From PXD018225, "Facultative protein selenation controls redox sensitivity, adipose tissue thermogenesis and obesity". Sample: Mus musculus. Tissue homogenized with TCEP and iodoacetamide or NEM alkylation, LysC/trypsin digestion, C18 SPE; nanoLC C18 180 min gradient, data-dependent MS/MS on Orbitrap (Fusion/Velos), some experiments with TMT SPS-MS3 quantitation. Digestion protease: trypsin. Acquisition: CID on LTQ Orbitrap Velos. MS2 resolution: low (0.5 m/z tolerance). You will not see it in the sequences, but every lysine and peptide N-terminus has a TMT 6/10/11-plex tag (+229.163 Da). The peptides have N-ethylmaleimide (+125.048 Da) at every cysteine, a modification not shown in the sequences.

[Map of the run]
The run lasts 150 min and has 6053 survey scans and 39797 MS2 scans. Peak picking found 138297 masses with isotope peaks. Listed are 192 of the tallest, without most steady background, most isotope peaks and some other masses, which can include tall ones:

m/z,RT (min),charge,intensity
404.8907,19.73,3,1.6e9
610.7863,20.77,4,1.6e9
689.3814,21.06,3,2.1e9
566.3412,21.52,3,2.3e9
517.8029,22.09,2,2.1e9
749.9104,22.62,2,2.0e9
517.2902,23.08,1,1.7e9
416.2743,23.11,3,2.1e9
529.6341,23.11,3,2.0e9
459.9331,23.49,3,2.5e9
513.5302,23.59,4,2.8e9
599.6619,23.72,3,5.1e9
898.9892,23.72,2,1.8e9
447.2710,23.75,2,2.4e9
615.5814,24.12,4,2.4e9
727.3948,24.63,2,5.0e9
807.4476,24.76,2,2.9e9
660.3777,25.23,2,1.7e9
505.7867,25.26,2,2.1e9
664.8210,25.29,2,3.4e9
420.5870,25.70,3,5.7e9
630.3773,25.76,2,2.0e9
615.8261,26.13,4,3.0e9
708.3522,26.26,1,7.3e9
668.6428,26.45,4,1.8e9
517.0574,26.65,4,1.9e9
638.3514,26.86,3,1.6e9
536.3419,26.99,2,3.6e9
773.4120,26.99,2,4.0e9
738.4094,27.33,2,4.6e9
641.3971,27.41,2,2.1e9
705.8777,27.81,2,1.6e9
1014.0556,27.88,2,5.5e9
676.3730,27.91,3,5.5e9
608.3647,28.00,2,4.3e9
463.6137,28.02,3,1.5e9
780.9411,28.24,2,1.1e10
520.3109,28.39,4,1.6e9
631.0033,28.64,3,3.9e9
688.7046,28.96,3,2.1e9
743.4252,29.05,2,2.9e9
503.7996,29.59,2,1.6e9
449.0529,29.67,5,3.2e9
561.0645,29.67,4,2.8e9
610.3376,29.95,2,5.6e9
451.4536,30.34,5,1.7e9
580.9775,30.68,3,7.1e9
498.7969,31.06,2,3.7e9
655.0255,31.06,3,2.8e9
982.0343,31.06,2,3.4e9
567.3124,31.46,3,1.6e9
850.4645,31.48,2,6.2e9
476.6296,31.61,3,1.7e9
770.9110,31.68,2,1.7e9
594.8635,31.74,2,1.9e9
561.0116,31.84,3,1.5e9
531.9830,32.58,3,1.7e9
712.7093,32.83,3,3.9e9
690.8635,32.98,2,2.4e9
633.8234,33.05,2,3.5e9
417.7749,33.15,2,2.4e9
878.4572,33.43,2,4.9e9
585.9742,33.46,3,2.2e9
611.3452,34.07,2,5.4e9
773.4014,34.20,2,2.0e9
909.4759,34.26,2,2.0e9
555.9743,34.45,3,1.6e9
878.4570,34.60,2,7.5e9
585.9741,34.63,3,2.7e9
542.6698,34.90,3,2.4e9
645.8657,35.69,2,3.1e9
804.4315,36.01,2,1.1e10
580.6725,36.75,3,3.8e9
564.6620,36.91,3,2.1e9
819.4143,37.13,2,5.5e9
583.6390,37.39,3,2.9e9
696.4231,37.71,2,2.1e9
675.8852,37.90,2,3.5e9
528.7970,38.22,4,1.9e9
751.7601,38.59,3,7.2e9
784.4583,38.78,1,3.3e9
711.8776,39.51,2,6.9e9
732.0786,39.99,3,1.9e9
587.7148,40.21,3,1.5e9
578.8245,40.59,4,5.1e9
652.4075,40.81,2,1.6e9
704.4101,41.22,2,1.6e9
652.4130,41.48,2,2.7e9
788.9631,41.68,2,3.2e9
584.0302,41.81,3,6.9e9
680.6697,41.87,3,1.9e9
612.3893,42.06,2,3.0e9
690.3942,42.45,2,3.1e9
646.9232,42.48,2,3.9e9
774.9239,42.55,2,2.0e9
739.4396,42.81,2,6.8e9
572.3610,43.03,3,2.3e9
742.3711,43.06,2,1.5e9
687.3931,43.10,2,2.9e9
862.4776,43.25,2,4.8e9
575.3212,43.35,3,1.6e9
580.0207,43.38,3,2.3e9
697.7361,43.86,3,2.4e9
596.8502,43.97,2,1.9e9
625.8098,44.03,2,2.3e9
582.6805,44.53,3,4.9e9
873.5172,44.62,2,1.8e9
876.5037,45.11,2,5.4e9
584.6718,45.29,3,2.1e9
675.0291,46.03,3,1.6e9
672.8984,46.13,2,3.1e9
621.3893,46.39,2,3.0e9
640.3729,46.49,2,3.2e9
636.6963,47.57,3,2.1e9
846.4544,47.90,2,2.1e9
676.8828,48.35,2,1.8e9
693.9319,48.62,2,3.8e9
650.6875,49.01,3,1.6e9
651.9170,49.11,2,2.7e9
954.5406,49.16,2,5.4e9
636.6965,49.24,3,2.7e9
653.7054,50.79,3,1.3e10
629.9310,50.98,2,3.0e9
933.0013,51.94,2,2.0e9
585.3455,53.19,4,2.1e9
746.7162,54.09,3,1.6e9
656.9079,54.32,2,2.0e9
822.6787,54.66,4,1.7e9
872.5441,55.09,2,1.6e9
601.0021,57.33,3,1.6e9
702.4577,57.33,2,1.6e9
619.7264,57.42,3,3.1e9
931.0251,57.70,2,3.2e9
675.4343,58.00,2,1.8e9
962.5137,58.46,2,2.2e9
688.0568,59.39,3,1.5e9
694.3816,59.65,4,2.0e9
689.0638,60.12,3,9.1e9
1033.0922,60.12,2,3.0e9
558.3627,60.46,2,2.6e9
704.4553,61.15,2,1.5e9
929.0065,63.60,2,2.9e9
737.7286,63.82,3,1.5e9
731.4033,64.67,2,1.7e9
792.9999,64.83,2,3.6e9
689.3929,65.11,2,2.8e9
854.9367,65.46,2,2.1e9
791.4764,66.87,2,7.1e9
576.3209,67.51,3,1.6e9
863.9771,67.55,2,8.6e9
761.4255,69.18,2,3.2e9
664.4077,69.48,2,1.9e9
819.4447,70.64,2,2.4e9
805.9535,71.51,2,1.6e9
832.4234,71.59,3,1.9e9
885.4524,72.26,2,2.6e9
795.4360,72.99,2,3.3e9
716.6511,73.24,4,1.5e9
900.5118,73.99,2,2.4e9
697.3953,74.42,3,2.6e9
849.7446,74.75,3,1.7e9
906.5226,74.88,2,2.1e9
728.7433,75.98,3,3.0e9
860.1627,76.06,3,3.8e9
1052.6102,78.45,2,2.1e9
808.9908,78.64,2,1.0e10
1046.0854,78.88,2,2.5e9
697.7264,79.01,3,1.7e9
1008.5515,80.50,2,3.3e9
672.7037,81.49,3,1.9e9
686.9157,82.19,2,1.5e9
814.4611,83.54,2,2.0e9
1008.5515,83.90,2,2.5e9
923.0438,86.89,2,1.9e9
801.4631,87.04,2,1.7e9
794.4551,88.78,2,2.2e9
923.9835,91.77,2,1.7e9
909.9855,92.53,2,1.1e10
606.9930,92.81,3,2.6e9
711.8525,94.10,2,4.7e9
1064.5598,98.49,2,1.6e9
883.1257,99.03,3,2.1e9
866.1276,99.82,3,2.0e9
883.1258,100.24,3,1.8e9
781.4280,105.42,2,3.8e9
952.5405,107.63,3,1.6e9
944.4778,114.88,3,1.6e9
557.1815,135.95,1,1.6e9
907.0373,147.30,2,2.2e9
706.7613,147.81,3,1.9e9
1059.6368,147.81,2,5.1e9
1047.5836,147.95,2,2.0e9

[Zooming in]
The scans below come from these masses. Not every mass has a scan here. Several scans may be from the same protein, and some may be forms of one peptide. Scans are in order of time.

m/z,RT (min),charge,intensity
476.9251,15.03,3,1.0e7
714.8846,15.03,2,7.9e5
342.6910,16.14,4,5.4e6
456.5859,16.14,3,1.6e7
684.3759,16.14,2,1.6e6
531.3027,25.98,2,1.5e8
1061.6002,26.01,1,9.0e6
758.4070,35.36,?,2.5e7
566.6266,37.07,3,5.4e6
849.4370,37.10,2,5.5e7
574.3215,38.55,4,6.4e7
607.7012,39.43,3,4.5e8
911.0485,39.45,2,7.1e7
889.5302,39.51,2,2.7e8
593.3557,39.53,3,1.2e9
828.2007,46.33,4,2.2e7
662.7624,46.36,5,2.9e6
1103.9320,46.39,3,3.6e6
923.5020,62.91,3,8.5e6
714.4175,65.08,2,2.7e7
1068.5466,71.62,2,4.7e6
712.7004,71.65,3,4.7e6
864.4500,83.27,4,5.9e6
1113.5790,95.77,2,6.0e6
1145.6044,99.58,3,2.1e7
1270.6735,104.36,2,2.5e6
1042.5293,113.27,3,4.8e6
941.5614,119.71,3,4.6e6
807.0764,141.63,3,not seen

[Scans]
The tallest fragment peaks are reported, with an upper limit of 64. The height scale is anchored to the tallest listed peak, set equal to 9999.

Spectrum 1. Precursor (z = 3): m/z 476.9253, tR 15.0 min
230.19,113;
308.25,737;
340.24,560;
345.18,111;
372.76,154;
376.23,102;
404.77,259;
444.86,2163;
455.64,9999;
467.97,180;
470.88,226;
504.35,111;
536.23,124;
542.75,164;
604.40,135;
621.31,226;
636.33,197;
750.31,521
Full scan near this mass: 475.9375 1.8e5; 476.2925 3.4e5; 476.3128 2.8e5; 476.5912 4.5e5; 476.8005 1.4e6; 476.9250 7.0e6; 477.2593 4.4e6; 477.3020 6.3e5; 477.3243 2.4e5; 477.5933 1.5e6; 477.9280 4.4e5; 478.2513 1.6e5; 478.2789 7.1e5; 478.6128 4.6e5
Identified fragments: y3++ at 340.24; y4++ at 404.77; b3 at 621.31; b4 at 750.31; parent-H2O+++ at 470.88
Candidate: DFEEM[+15.9949]RK, 85%; else none of these, 15%

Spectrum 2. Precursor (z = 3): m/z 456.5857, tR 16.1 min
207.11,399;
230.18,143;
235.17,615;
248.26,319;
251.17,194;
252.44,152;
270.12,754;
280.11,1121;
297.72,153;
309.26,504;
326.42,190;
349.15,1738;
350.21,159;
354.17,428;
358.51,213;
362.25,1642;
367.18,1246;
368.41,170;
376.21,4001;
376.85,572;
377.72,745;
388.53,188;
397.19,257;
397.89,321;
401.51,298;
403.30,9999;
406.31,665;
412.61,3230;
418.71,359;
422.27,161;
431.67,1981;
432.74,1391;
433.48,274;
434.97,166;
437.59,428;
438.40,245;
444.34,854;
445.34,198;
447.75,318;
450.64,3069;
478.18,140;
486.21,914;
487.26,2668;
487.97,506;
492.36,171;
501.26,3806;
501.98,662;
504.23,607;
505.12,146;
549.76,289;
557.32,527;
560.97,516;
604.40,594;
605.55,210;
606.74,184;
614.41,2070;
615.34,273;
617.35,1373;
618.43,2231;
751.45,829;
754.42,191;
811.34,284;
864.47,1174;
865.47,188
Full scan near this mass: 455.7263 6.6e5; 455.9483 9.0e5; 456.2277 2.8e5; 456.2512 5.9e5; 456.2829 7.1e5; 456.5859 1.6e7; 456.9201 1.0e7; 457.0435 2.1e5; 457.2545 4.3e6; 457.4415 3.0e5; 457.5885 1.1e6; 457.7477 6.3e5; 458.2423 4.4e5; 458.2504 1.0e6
Identified fragments: y3 at 270.12; y4 at 367.18; y5 at 504.23; y6 at 617.35; y6++ at 309.26; y7 at 754.42; y7++ at 377.72; y8 at 811.34; y8++ at 406.31; b2 at 444.34; b3 at 557.32; b4 at 614.41; b5 at 751.45; b5++ at 376.21; b6 at 864.47; b7++ at 501.26; b8++ at 549.76; b9++ at 618.43; b9+++ at 412.61; b10+++ at 431.67; y4-H2O at 349.15; parent-H2O+++ at 450.64; y4-H2O M+1 at 350.21; b2 M+1 at 445.34; y5 M+1 at 505.12; b4 M+1 at 615.34; b6 M+1 at 865.47
Candidate: S[+27.9949]VIGHLHPHGG, 85%; else none of these, 15%

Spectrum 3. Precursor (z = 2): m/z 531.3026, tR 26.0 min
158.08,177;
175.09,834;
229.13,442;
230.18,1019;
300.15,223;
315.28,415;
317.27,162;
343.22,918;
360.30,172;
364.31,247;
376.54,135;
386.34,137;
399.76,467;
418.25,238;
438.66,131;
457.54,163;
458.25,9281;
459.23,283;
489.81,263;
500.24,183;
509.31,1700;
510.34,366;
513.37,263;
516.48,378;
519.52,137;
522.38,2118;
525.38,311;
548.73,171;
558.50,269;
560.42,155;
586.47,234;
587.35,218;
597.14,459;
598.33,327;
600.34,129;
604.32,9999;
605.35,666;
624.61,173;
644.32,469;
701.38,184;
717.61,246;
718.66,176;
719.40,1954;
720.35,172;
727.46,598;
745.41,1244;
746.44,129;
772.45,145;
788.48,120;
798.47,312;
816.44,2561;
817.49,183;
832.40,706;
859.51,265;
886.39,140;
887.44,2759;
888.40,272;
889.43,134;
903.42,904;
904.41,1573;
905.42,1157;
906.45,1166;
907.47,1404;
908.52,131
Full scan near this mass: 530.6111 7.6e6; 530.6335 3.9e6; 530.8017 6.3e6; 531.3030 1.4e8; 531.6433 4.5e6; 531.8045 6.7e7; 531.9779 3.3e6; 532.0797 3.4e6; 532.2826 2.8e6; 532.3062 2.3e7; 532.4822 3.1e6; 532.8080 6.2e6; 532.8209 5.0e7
Identified fragments: y1 at 175.09; y4 at 418.25; y5 at 604.32; y6 at 719.40; b1 at 343.22; b2 at 458.25; b3 at 644.32; b4 at 745.41; b5 at 816.44; b6 at 887.44; y2-NH3 at 229.13; y3-NH3 at 300.15; b4-H2O at 727.46; b5-H2O at 798.47; a1 at 315.28; a6 at 859.51; parent-H2O++ at 522.38; b2 M+1 at 459.23; y5 M+1 at 605.35; y6 M+1 at 720.35; b4 M+1 at 746.44; b5 M+1 at 817.49; b6 M+1 at 888.40
Candidate: IDWTAAR, 99%

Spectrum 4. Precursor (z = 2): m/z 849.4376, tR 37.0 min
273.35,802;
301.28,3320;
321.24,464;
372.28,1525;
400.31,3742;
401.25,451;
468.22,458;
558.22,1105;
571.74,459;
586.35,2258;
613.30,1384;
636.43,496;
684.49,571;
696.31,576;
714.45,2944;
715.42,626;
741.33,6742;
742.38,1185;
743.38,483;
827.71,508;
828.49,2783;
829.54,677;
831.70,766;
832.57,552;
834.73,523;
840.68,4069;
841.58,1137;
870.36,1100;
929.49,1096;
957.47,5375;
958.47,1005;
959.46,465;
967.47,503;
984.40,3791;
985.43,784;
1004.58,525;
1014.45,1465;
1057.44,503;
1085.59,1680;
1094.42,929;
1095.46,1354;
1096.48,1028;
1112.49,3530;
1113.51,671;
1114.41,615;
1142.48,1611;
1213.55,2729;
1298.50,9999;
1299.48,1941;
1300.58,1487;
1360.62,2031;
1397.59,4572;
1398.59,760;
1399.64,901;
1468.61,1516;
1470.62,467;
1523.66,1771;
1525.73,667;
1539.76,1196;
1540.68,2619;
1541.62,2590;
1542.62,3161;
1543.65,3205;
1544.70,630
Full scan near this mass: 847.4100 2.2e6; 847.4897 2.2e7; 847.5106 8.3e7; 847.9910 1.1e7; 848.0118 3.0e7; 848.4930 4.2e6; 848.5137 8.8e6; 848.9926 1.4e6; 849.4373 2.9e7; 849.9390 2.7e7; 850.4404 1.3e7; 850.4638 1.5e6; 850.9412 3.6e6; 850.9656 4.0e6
Identified fragments: y5 at 613.30; y6 at 684.49; y7 at 741.33; y8 at 870.36; y9 at 984.40; y10 at 1112.49; y11 at 1298.50; y12 at 1397.59; b1 at 301.28; b2 at 400.31; b3 at 586.35; b4 at 714.45; b5 at 828.49; b6 at 957.47; b7 at 1014.45; b8 at 1085.59; b9 at 1142.48; b10 at 1213.55; b11 at 1360.62; b12 at 1523.66; y2-NH3 at 321.24; y3-NH3 at 468.22; y9-NH3 at 967.47; y10-H2O at 1094.42; y10-NH3 at 1095.46; b4-H2O at 696.31; a1 at 273.35; a2 at 372.28; a3 at 558.22; a6 at 929.49; a8 at 1057.44; parent-H2O++ at 840.68; b2 M+1 at 401.25; b4 M+1 at 715.42; y7 M+1 at 742.38; b5 M+1 at 829.54; b6 M+1 at 958.47; y9 M+1 at 985.43; y10-NH3 M+1 at 1096.48; y10 M+1 at 1113.51; y11 M+1 at 1299.48; y12 M+1 at 1398.59
Candidate: AVWQNEGAGAFYR, 99%

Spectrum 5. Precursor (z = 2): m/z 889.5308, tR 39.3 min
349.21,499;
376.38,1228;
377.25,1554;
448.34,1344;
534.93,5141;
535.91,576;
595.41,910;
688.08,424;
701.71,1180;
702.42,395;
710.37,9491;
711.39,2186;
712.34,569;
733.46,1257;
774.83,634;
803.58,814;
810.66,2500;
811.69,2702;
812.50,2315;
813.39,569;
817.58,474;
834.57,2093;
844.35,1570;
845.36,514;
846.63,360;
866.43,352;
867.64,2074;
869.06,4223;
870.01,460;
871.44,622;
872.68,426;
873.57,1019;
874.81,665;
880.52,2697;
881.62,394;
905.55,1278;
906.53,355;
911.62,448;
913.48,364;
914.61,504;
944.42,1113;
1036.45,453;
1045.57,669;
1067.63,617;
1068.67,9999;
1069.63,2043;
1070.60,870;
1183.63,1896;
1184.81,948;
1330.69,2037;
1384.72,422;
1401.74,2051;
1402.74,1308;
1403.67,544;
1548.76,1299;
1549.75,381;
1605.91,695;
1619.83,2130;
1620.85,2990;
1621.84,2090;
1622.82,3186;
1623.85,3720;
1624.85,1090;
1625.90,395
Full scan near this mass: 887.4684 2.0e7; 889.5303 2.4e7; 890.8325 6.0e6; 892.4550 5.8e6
Identified fragments: y1 at 376.38; y2 at 733.46; y3 at 834.57; y4 at 905.55; y5 at 1068.67; y5++ at 534.93; y6 at 1183.63; y7 at 1330.69; y8 at 1401.74; b1 at 377.25; b2 at 448.34; b3 at 595.41; b4 at 710.37; b5 at 873.57; b6 at 944.42; b7 at 1045.57; y3-NH3 at 817.58; a1 at 349.21; y8++ or b8++ at 701.71; parent-H2O++ at 880.52; b4 M+1 at 711.39; y4 M+1 at 906.53; y5 M+1 at 1069.63; y6 M+1 at 1184.81
Candidate: FAFDYATKK, 99%

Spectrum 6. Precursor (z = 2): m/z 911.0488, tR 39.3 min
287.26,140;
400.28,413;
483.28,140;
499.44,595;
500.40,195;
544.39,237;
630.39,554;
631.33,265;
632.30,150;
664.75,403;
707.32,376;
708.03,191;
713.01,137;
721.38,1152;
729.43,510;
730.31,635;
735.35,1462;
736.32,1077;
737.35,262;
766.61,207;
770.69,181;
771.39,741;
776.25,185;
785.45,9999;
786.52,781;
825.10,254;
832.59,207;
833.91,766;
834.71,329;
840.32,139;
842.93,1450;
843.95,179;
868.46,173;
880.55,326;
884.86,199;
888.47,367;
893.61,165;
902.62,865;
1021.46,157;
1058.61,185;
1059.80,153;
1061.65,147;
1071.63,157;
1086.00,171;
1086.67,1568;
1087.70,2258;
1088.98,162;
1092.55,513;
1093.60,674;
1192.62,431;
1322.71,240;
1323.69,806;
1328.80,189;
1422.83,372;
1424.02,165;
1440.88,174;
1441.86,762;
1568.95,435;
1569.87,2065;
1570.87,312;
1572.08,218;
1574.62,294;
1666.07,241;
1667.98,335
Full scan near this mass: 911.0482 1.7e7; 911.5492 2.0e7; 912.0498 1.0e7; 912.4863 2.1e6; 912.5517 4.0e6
Identified fragments: y7 at 735.35; y8 at 1092.55; y10 at 1322.71; b2 at 400.28; b3 at 499.44; b4 at 630.39; b5 at 729.43; b6 at 1086.67; b10 at 1440.88; b10++ at 721.38; b11 at 1568.95; b11++ at 785.45; b12 at 1666.07; b10-H2O at 1422.83; b3 M+1 at 500.40; b4 M+1 at 631.33; b10-H2O M+1 at 1424.02
Candidate: GLVMVKPGSIQPH, 99%

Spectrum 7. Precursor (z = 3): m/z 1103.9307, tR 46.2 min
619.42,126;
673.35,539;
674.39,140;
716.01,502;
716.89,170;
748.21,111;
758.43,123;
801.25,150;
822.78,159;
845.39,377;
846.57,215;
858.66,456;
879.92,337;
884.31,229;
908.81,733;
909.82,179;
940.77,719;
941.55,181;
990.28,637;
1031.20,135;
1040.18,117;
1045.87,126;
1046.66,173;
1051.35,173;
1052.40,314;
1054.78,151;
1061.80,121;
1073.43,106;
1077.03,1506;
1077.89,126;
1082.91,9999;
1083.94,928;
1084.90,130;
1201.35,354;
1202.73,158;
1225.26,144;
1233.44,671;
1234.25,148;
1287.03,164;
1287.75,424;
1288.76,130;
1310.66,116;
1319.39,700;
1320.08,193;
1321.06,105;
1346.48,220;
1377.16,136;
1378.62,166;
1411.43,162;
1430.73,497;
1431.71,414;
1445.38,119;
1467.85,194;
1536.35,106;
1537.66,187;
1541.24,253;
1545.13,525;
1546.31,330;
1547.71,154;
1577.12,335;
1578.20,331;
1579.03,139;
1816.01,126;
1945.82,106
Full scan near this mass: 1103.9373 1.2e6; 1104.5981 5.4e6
Identified fragments: y11++ at 884.31; y12++ at 940.77; y15++ at 1233.44; y17++ at 1319.39; y17+++ at 879.92; b5 at 673.35; b7 at 845.39; b10 at 1430.73; b10++ at 716.01; b14++ at 908.81; b19++ at 1346.48; a9 at 1287.75; b5 M+1 at 674.39; b7 M+1 at 846.57; b10 M+1 at 1431.71
Candidate: GAAEDGDKLDIGNTEM[+15.9949]KLEENK, 99%

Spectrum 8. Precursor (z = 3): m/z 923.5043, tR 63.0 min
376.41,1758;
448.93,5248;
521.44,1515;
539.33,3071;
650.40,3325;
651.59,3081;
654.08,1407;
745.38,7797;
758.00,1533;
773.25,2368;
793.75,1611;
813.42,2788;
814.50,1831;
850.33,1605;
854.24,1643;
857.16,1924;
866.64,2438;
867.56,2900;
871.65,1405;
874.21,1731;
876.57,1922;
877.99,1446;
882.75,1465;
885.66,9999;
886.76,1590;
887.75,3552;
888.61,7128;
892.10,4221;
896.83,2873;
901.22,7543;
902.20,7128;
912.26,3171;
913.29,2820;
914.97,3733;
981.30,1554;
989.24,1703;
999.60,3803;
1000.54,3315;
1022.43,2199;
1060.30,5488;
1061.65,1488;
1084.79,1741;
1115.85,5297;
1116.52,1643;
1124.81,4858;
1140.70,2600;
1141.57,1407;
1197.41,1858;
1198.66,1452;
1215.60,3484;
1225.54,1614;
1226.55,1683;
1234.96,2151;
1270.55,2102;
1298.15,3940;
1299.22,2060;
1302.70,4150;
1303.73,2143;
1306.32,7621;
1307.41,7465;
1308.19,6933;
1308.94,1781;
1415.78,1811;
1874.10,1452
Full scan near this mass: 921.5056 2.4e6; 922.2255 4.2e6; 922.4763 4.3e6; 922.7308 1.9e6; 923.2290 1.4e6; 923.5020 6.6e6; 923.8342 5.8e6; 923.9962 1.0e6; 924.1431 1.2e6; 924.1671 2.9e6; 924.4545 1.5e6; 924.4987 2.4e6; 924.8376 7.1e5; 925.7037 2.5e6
Identified fragments: y1 at 376.41; y2 at 539.33; y3++ at 448.93; y6 at 1215.60; y7 at 1302.70; y8 at 1415.78; y11++ at 885.66; y14++ at 1060.30; y15++ at 1124.81; y17++ at 1234.96; b4 at 650.40; b5 at 813.42; b6 at 912.26; b7 at 999.60; b9 at 1225.54; b16++ at 1115.85; y5-H2O at 1140.70; y6-NH3 at 1198.66; y11-H2O++ at 876.57; b3 or y2-H2O at 521.44; b17++ or y16-H2O++ at 1197.41; b5 M+1 at 814.50; y5-H2O M+1 at 1141.57; y7 M+1 at 1303.73
Candidate: AGYEYVSPEQLSGFDKYK, 99%

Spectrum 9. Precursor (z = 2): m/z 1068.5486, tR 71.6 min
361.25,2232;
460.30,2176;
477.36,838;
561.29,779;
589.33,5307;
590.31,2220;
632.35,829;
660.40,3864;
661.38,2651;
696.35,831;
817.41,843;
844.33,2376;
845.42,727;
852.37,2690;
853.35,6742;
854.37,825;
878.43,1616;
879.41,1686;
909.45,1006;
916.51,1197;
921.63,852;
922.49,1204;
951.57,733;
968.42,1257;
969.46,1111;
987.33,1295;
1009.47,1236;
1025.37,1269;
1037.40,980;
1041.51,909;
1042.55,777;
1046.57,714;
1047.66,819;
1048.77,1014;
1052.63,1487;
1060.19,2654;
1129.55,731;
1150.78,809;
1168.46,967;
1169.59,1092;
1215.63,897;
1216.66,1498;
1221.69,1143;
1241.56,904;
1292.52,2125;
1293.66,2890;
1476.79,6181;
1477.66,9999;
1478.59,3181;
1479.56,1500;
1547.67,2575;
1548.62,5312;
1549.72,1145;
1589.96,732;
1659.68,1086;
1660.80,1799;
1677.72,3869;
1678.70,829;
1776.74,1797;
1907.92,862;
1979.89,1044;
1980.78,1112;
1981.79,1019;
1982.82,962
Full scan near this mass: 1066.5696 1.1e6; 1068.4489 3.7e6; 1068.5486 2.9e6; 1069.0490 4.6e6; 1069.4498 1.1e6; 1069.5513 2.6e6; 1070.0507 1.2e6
Identified fragments: y8 at 968.42; y11 at 1292.52; y13 at 1476.79; y14 at 1547.67; b1 at 361.25; b2 at 460.30; b3 at 589.33; b4 at 660.40; b6 at 844.33; y8-NH3 at 951.57; y16-H2O++ at 879.41; b8-NH3 at 1052.63; a3 at 561.29; a4 at 632.35; b3 M+1 at 590.31; b6 M+1 at 845.42
Candidate: MVEAPSPQVSSVFQNMR, 90%

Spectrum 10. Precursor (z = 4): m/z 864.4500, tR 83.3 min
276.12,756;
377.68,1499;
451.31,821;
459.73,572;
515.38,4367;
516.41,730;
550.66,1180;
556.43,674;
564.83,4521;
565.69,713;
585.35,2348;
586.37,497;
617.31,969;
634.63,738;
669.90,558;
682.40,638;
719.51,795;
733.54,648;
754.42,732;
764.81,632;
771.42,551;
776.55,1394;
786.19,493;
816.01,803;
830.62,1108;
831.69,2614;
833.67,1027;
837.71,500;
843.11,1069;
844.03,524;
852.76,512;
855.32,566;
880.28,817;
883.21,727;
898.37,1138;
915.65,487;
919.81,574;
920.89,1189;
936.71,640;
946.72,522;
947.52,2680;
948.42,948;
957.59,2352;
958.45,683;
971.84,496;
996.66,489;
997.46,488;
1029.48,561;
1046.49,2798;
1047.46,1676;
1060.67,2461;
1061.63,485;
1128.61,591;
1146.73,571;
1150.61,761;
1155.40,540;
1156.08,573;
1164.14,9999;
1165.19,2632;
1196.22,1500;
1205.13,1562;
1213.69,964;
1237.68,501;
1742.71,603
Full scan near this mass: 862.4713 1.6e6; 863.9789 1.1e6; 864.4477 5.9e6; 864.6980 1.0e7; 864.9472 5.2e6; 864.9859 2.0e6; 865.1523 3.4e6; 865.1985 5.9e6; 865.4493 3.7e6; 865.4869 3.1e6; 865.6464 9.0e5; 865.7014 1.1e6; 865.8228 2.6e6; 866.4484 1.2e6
Identified fragments: y2 at 276.12; y5 at 585.35; y9 at 1046.49; y20++ at 1164.14; y21++ at 1213.69; b5 at 617.31; b6 at 754.42; b6++ at 377.68; b7++ at 451.31; b8++ at 515.38; b9 at 1128.61; b9++ at 564.83; b11++ at 669.90; b12++ at 719.51; b14++ at 833.67; b16++ at 947.52; b24+++ at 957.59; b27+++ at 1060.67; b19-H2O++ at 1146.73; b20-H2O++ at 1196.22; b13++ or y20+++ at 776.55; y5 M+1 at 586.37; y9 M+1 at 1047.46
Candidate: AGMGAHFQVPIVNNVEWETVPNHLPPDTR, 99%

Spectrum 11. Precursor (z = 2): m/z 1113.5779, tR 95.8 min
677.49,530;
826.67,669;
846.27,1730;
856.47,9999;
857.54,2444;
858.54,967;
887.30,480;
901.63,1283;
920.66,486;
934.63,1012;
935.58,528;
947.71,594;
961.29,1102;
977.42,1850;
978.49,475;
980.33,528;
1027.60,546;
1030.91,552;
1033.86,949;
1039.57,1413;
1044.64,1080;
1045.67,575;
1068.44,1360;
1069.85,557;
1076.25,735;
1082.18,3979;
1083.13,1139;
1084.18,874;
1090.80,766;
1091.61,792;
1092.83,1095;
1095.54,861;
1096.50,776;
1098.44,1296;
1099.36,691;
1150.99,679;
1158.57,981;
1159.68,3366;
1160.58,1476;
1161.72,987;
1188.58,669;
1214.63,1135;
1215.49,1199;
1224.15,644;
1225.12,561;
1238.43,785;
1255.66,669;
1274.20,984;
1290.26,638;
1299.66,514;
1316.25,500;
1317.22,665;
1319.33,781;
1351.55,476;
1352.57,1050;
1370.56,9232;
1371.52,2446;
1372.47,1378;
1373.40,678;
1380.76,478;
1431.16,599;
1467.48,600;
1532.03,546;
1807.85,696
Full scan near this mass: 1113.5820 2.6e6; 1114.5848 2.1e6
Identified fragments: y7 at 856.47; y9 at 1068.44; b7 at 1044.64; b8 at 1158.57; b9 at 1255.66; b10 at 1370.56; b14 at 1807.85; b9-NH3 at 1238.43; b10-H2O at 1352.57; y7 M+1 at 857.54; b7 M+1 at 1045.67; b10 M+1 at 1371.52
Candidate: ISELSGCNPDPQIVPFR, 90%

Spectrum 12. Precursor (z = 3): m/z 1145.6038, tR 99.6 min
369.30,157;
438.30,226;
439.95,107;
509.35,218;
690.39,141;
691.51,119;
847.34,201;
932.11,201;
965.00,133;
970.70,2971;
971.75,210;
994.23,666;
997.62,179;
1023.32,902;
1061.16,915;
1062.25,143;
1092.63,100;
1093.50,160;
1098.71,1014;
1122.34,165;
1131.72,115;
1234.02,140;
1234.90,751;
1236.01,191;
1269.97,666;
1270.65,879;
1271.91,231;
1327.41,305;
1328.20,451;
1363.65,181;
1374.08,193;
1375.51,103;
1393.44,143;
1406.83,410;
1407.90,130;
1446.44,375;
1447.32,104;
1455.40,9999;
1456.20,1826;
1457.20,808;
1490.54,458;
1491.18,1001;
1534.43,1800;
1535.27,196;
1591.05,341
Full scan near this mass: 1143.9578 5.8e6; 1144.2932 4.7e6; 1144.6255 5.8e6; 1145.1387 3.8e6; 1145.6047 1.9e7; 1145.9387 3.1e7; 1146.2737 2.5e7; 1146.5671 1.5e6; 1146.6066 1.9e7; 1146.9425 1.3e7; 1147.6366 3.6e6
Identified fragments: no ion series assigned
Candidate: no reliable match

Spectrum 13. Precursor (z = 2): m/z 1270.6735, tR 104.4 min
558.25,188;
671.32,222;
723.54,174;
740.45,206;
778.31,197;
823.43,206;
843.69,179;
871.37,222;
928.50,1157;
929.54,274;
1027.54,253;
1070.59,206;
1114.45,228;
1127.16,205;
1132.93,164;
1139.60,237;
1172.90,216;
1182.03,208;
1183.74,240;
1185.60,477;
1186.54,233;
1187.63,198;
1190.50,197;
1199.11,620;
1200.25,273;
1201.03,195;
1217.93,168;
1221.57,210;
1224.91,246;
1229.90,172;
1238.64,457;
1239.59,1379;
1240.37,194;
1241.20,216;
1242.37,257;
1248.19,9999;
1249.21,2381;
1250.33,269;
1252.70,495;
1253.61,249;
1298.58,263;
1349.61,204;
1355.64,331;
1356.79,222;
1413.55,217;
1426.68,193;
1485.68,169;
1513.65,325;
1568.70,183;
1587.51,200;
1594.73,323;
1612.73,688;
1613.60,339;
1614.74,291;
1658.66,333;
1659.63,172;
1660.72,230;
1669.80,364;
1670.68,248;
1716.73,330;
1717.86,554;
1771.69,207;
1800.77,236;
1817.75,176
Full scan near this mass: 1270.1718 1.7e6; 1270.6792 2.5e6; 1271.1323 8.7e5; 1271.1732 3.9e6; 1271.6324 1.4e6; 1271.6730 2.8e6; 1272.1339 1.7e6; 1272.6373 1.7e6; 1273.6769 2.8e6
Identified fragments: y9 at 1027.54; y11 at 1185.60; y12 at 1298.58; y16 at 1669.80; y17 at 1800.77; b5 at 740.45; b6 at 871.37; b9 at 1114.45; b11 at 1355.64; b13 at 1513.65; y8 or b7 at 928.50; y11 M+1 at 1186.54; b11 M+1 at 1356.79; y16 M+1 at 1670.68
Candidate: QVGPEMGGEQLGTVPMPILMAR, 90%

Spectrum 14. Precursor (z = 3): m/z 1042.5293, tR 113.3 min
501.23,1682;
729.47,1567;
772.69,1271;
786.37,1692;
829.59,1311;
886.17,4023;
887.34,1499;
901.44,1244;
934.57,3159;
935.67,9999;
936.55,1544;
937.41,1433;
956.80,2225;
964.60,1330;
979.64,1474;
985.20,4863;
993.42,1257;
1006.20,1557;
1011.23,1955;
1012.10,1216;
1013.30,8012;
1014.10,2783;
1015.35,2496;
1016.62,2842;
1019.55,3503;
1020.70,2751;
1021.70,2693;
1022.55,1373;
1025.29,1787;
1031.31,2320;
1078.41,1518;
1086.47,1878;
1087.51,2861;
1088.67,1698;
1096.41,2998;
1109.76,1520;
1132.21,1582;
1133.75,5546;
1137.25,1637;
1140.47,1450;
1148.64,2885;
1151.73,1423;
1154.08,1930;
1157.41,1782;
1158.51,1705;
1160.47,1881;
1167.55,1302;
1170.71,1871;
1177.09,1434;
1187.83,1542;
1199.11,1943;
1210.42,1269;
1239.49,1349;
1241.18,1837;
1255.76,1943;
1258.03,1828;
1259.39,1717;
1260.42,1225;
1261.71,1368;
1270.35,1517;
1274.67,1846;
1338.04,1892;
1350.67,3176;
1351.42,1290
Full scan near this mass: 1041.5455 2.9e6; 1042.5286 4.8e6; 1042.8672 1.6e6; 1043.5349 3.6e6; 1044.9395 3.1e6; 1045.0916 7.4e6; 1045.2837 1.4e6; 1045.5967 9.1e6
Identified fragments: y4 at 501.23; y6 at 729.47; y7 at 786.37; y8 at 901.44; y10 at 1086.47; y11 at 1157.41; y20++ at 1096.41; y21++ at 1132.21; y24++ at 1261.71; b8 at 1031.31; b13++ at 829.59; b14++ at 886.17; b15++ at 935.67; b16++ at 985.20; b20++ at 1170.71; b21++ at 1199.11; y11-NH3 at 1140.47
Candidate: NM[+15.9949]ITGTAPLDGCILVVAANDGPMPQTR, 90%

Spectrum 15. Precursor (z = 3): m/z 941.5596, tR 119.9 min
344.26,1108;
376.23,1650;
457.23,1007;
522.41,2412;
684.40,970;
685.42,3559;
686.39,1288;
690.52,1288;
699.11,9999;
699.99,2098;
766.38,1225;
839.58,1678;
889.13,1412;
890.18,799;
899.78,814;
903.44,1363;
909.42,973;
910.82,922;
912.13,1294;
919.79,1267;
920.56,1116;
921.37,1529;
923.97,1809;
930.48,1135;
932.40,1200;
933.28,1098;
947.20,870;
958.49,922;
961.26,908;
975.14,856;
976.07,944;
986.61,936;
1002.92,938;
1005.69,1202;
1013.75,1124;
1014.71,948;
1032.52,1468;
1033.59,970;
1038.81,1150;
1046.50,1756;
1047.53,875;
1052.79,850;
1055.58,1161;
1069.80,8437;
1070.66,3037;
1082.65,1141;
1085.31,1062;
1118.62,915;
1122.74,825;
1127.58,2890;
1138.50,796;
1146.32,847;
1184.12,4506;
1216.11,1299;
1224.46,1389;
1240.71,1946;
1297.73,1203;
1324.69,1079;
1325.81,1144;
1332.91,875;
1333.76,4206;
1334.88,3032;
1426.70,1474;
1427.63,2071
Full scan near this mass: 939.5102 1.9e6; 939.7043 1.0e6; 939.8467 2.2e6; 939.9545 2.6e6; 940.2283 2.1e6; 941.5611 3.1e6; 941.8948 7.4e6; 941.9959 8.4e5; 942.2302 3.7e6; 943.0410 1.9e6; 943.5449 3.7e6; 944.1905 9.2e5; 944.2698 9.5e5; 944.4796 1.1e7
Identified fragments: y1 at 376.23; y7 at 1046.50; y10++ at 699.11; y17++ at 1069.80; y18++ at 1127.58; y19++ at 1184.12; y20++ at 1240.71; b1 at 344.26; b2 at 457.23; b4 at 685.42; b10 at 1297.73; b11 at 1426.70; b14++ at 889.13; b20++ at 1224.46; b4 M+1 at 686.39; y7 M+1 at 1047.53
Candidate: NILDINTGVQEPPRPLFSLIK, 99%

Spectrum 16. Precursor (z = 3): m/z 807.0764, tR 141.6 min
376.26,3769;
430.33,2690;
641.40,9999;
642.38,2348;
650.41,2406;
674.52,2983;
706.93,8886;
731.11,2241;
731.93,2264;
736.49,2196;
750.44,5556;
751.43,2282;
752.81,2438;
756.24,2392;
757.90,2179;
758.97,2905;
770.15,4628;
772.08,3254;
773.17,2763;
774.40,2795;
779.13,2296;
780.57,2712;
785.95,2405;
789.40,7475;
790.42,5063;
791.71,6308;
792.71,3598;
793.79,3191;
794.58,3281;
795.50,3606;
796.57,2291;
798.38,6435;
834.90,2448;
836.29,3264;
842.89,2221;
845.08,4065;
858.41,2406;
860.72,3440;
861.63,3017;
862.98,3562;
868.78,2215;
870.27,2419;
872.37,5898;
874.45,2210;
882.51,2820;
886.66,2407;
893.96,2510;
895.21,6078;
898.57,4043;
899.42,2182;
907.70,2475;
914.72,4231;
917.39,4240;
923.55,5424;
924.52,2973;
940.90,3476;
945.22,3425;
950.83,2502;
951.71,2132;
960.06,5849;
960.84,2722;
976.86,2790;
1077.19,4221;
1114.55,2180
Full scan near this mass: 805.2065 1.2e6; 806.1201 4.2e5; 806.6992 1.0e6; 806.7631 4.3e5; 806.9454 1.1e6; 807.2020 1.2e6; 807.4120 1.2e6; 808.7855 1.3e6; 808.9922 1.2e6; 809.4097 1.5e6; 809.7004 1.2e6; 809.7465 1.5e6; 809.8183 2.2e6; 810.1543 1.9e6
Identified fragments: no ion series assigned
Candidate: no reliable match

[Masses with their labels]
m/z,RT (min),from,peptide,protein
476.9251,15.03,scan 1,DFEEM[+15.9949]RK,Cox6c
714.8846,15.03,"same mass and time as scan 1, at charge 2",DFEEM[+15.9949]RK,Cox6c
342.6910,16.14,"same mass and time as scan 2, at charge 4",S[+27.9949]VIGHLHPHGG,Idh3b
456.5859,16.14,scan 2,S[+27.9949]VIGHLHPHGG,Idh3b
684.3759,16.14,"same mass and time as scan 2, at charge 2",S[+27.9949]VIGHLHPHGG,Idh3b
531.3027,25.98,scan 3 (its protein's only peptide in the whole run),IDWTAAR,Retn (rests on one peptide)
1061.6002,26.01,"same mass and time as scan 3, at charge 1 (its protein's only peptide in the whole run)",IDWTAAR,Retn (rests on one peptide)
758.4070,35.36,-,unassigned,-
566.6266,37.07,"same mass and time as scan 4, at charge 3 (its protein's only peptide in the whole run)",AVWQNEGAGAFYR,Slc25a28 (rests on one peptide)
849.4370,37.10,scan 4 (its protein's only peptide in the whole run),AVWQNEGAGAFYR,Slc25a28 (rests on one peptide)
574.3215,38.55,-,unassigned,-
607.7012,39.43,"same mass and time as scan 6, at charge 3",GLVMVKPGSIQPH,Tufm
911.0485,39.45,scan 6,GLVMVKPGSIQPH,Tufm
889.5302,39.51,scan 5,FAFDYATKK,Idh3b
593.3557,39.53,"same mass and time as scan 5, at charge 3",FAFDYATKK,Idh3b
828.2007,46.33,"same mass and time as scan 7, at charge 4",GAAEDGDKLDIGNTEM[+15.9949]KLEENK,Bcap31
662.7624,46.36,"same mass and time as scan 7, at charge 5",GAAEDGDKLDIGNTEM[+15.9949]KLEENK,Bcap31
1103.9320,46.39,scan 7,GAAEDGDKLDIGNTEM[+15.9949]KLEENK,Bcap31
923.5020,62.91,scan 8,AGYEYVSPEQLSGFDKYK,Selenoi
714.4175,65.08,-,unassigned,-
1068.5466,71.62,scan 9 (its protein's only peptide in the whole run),MVEAPSPQVSSVFQNMR,Helb (rests on one peptide)
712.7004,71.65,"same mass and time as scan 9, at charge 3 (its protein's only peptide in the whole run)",MVEAPSPQVSSVFQNMR,Helb (rests on one peptide)
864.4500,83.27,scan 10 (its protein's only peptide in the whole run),AGMGAHFQVPIVNNVEWETVPNHLPPDTR,Mrm3 (rests on one peptide)
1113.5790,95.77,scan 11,ISELSGCNPDPQIVPFR,L2hgdh
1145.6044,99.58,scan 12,unassigned,-
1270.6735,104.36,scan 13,QVGPEMGGEQLGTVPMPILMAR,Miga2
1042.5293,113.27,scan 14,NM[+15.9949]ITGTAPLDGCILVVAANDGPMPQTR,Tufm
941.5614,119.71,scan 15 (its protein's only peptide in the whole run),NILDINTGVQEPPRPLFSLIK,Tnfaip2 (rests on one peptide)
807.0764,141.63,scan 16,unassigned,-

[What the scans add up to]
- Scans 2 and 5: 2 peptides of Isocitrate dehydrogenase [NAD] subunit, mitochondrial (Idh3b, Q91VA7). These scans cover residues 199-207 and 374-384 of its 384 residues.
- Scans 6 and 14: 2 peptides of Elongation factor Tu, mitochondrial (Tufm, Q8BFR5). These scans cover residues 136-162 and 337-349 of its 452 residues.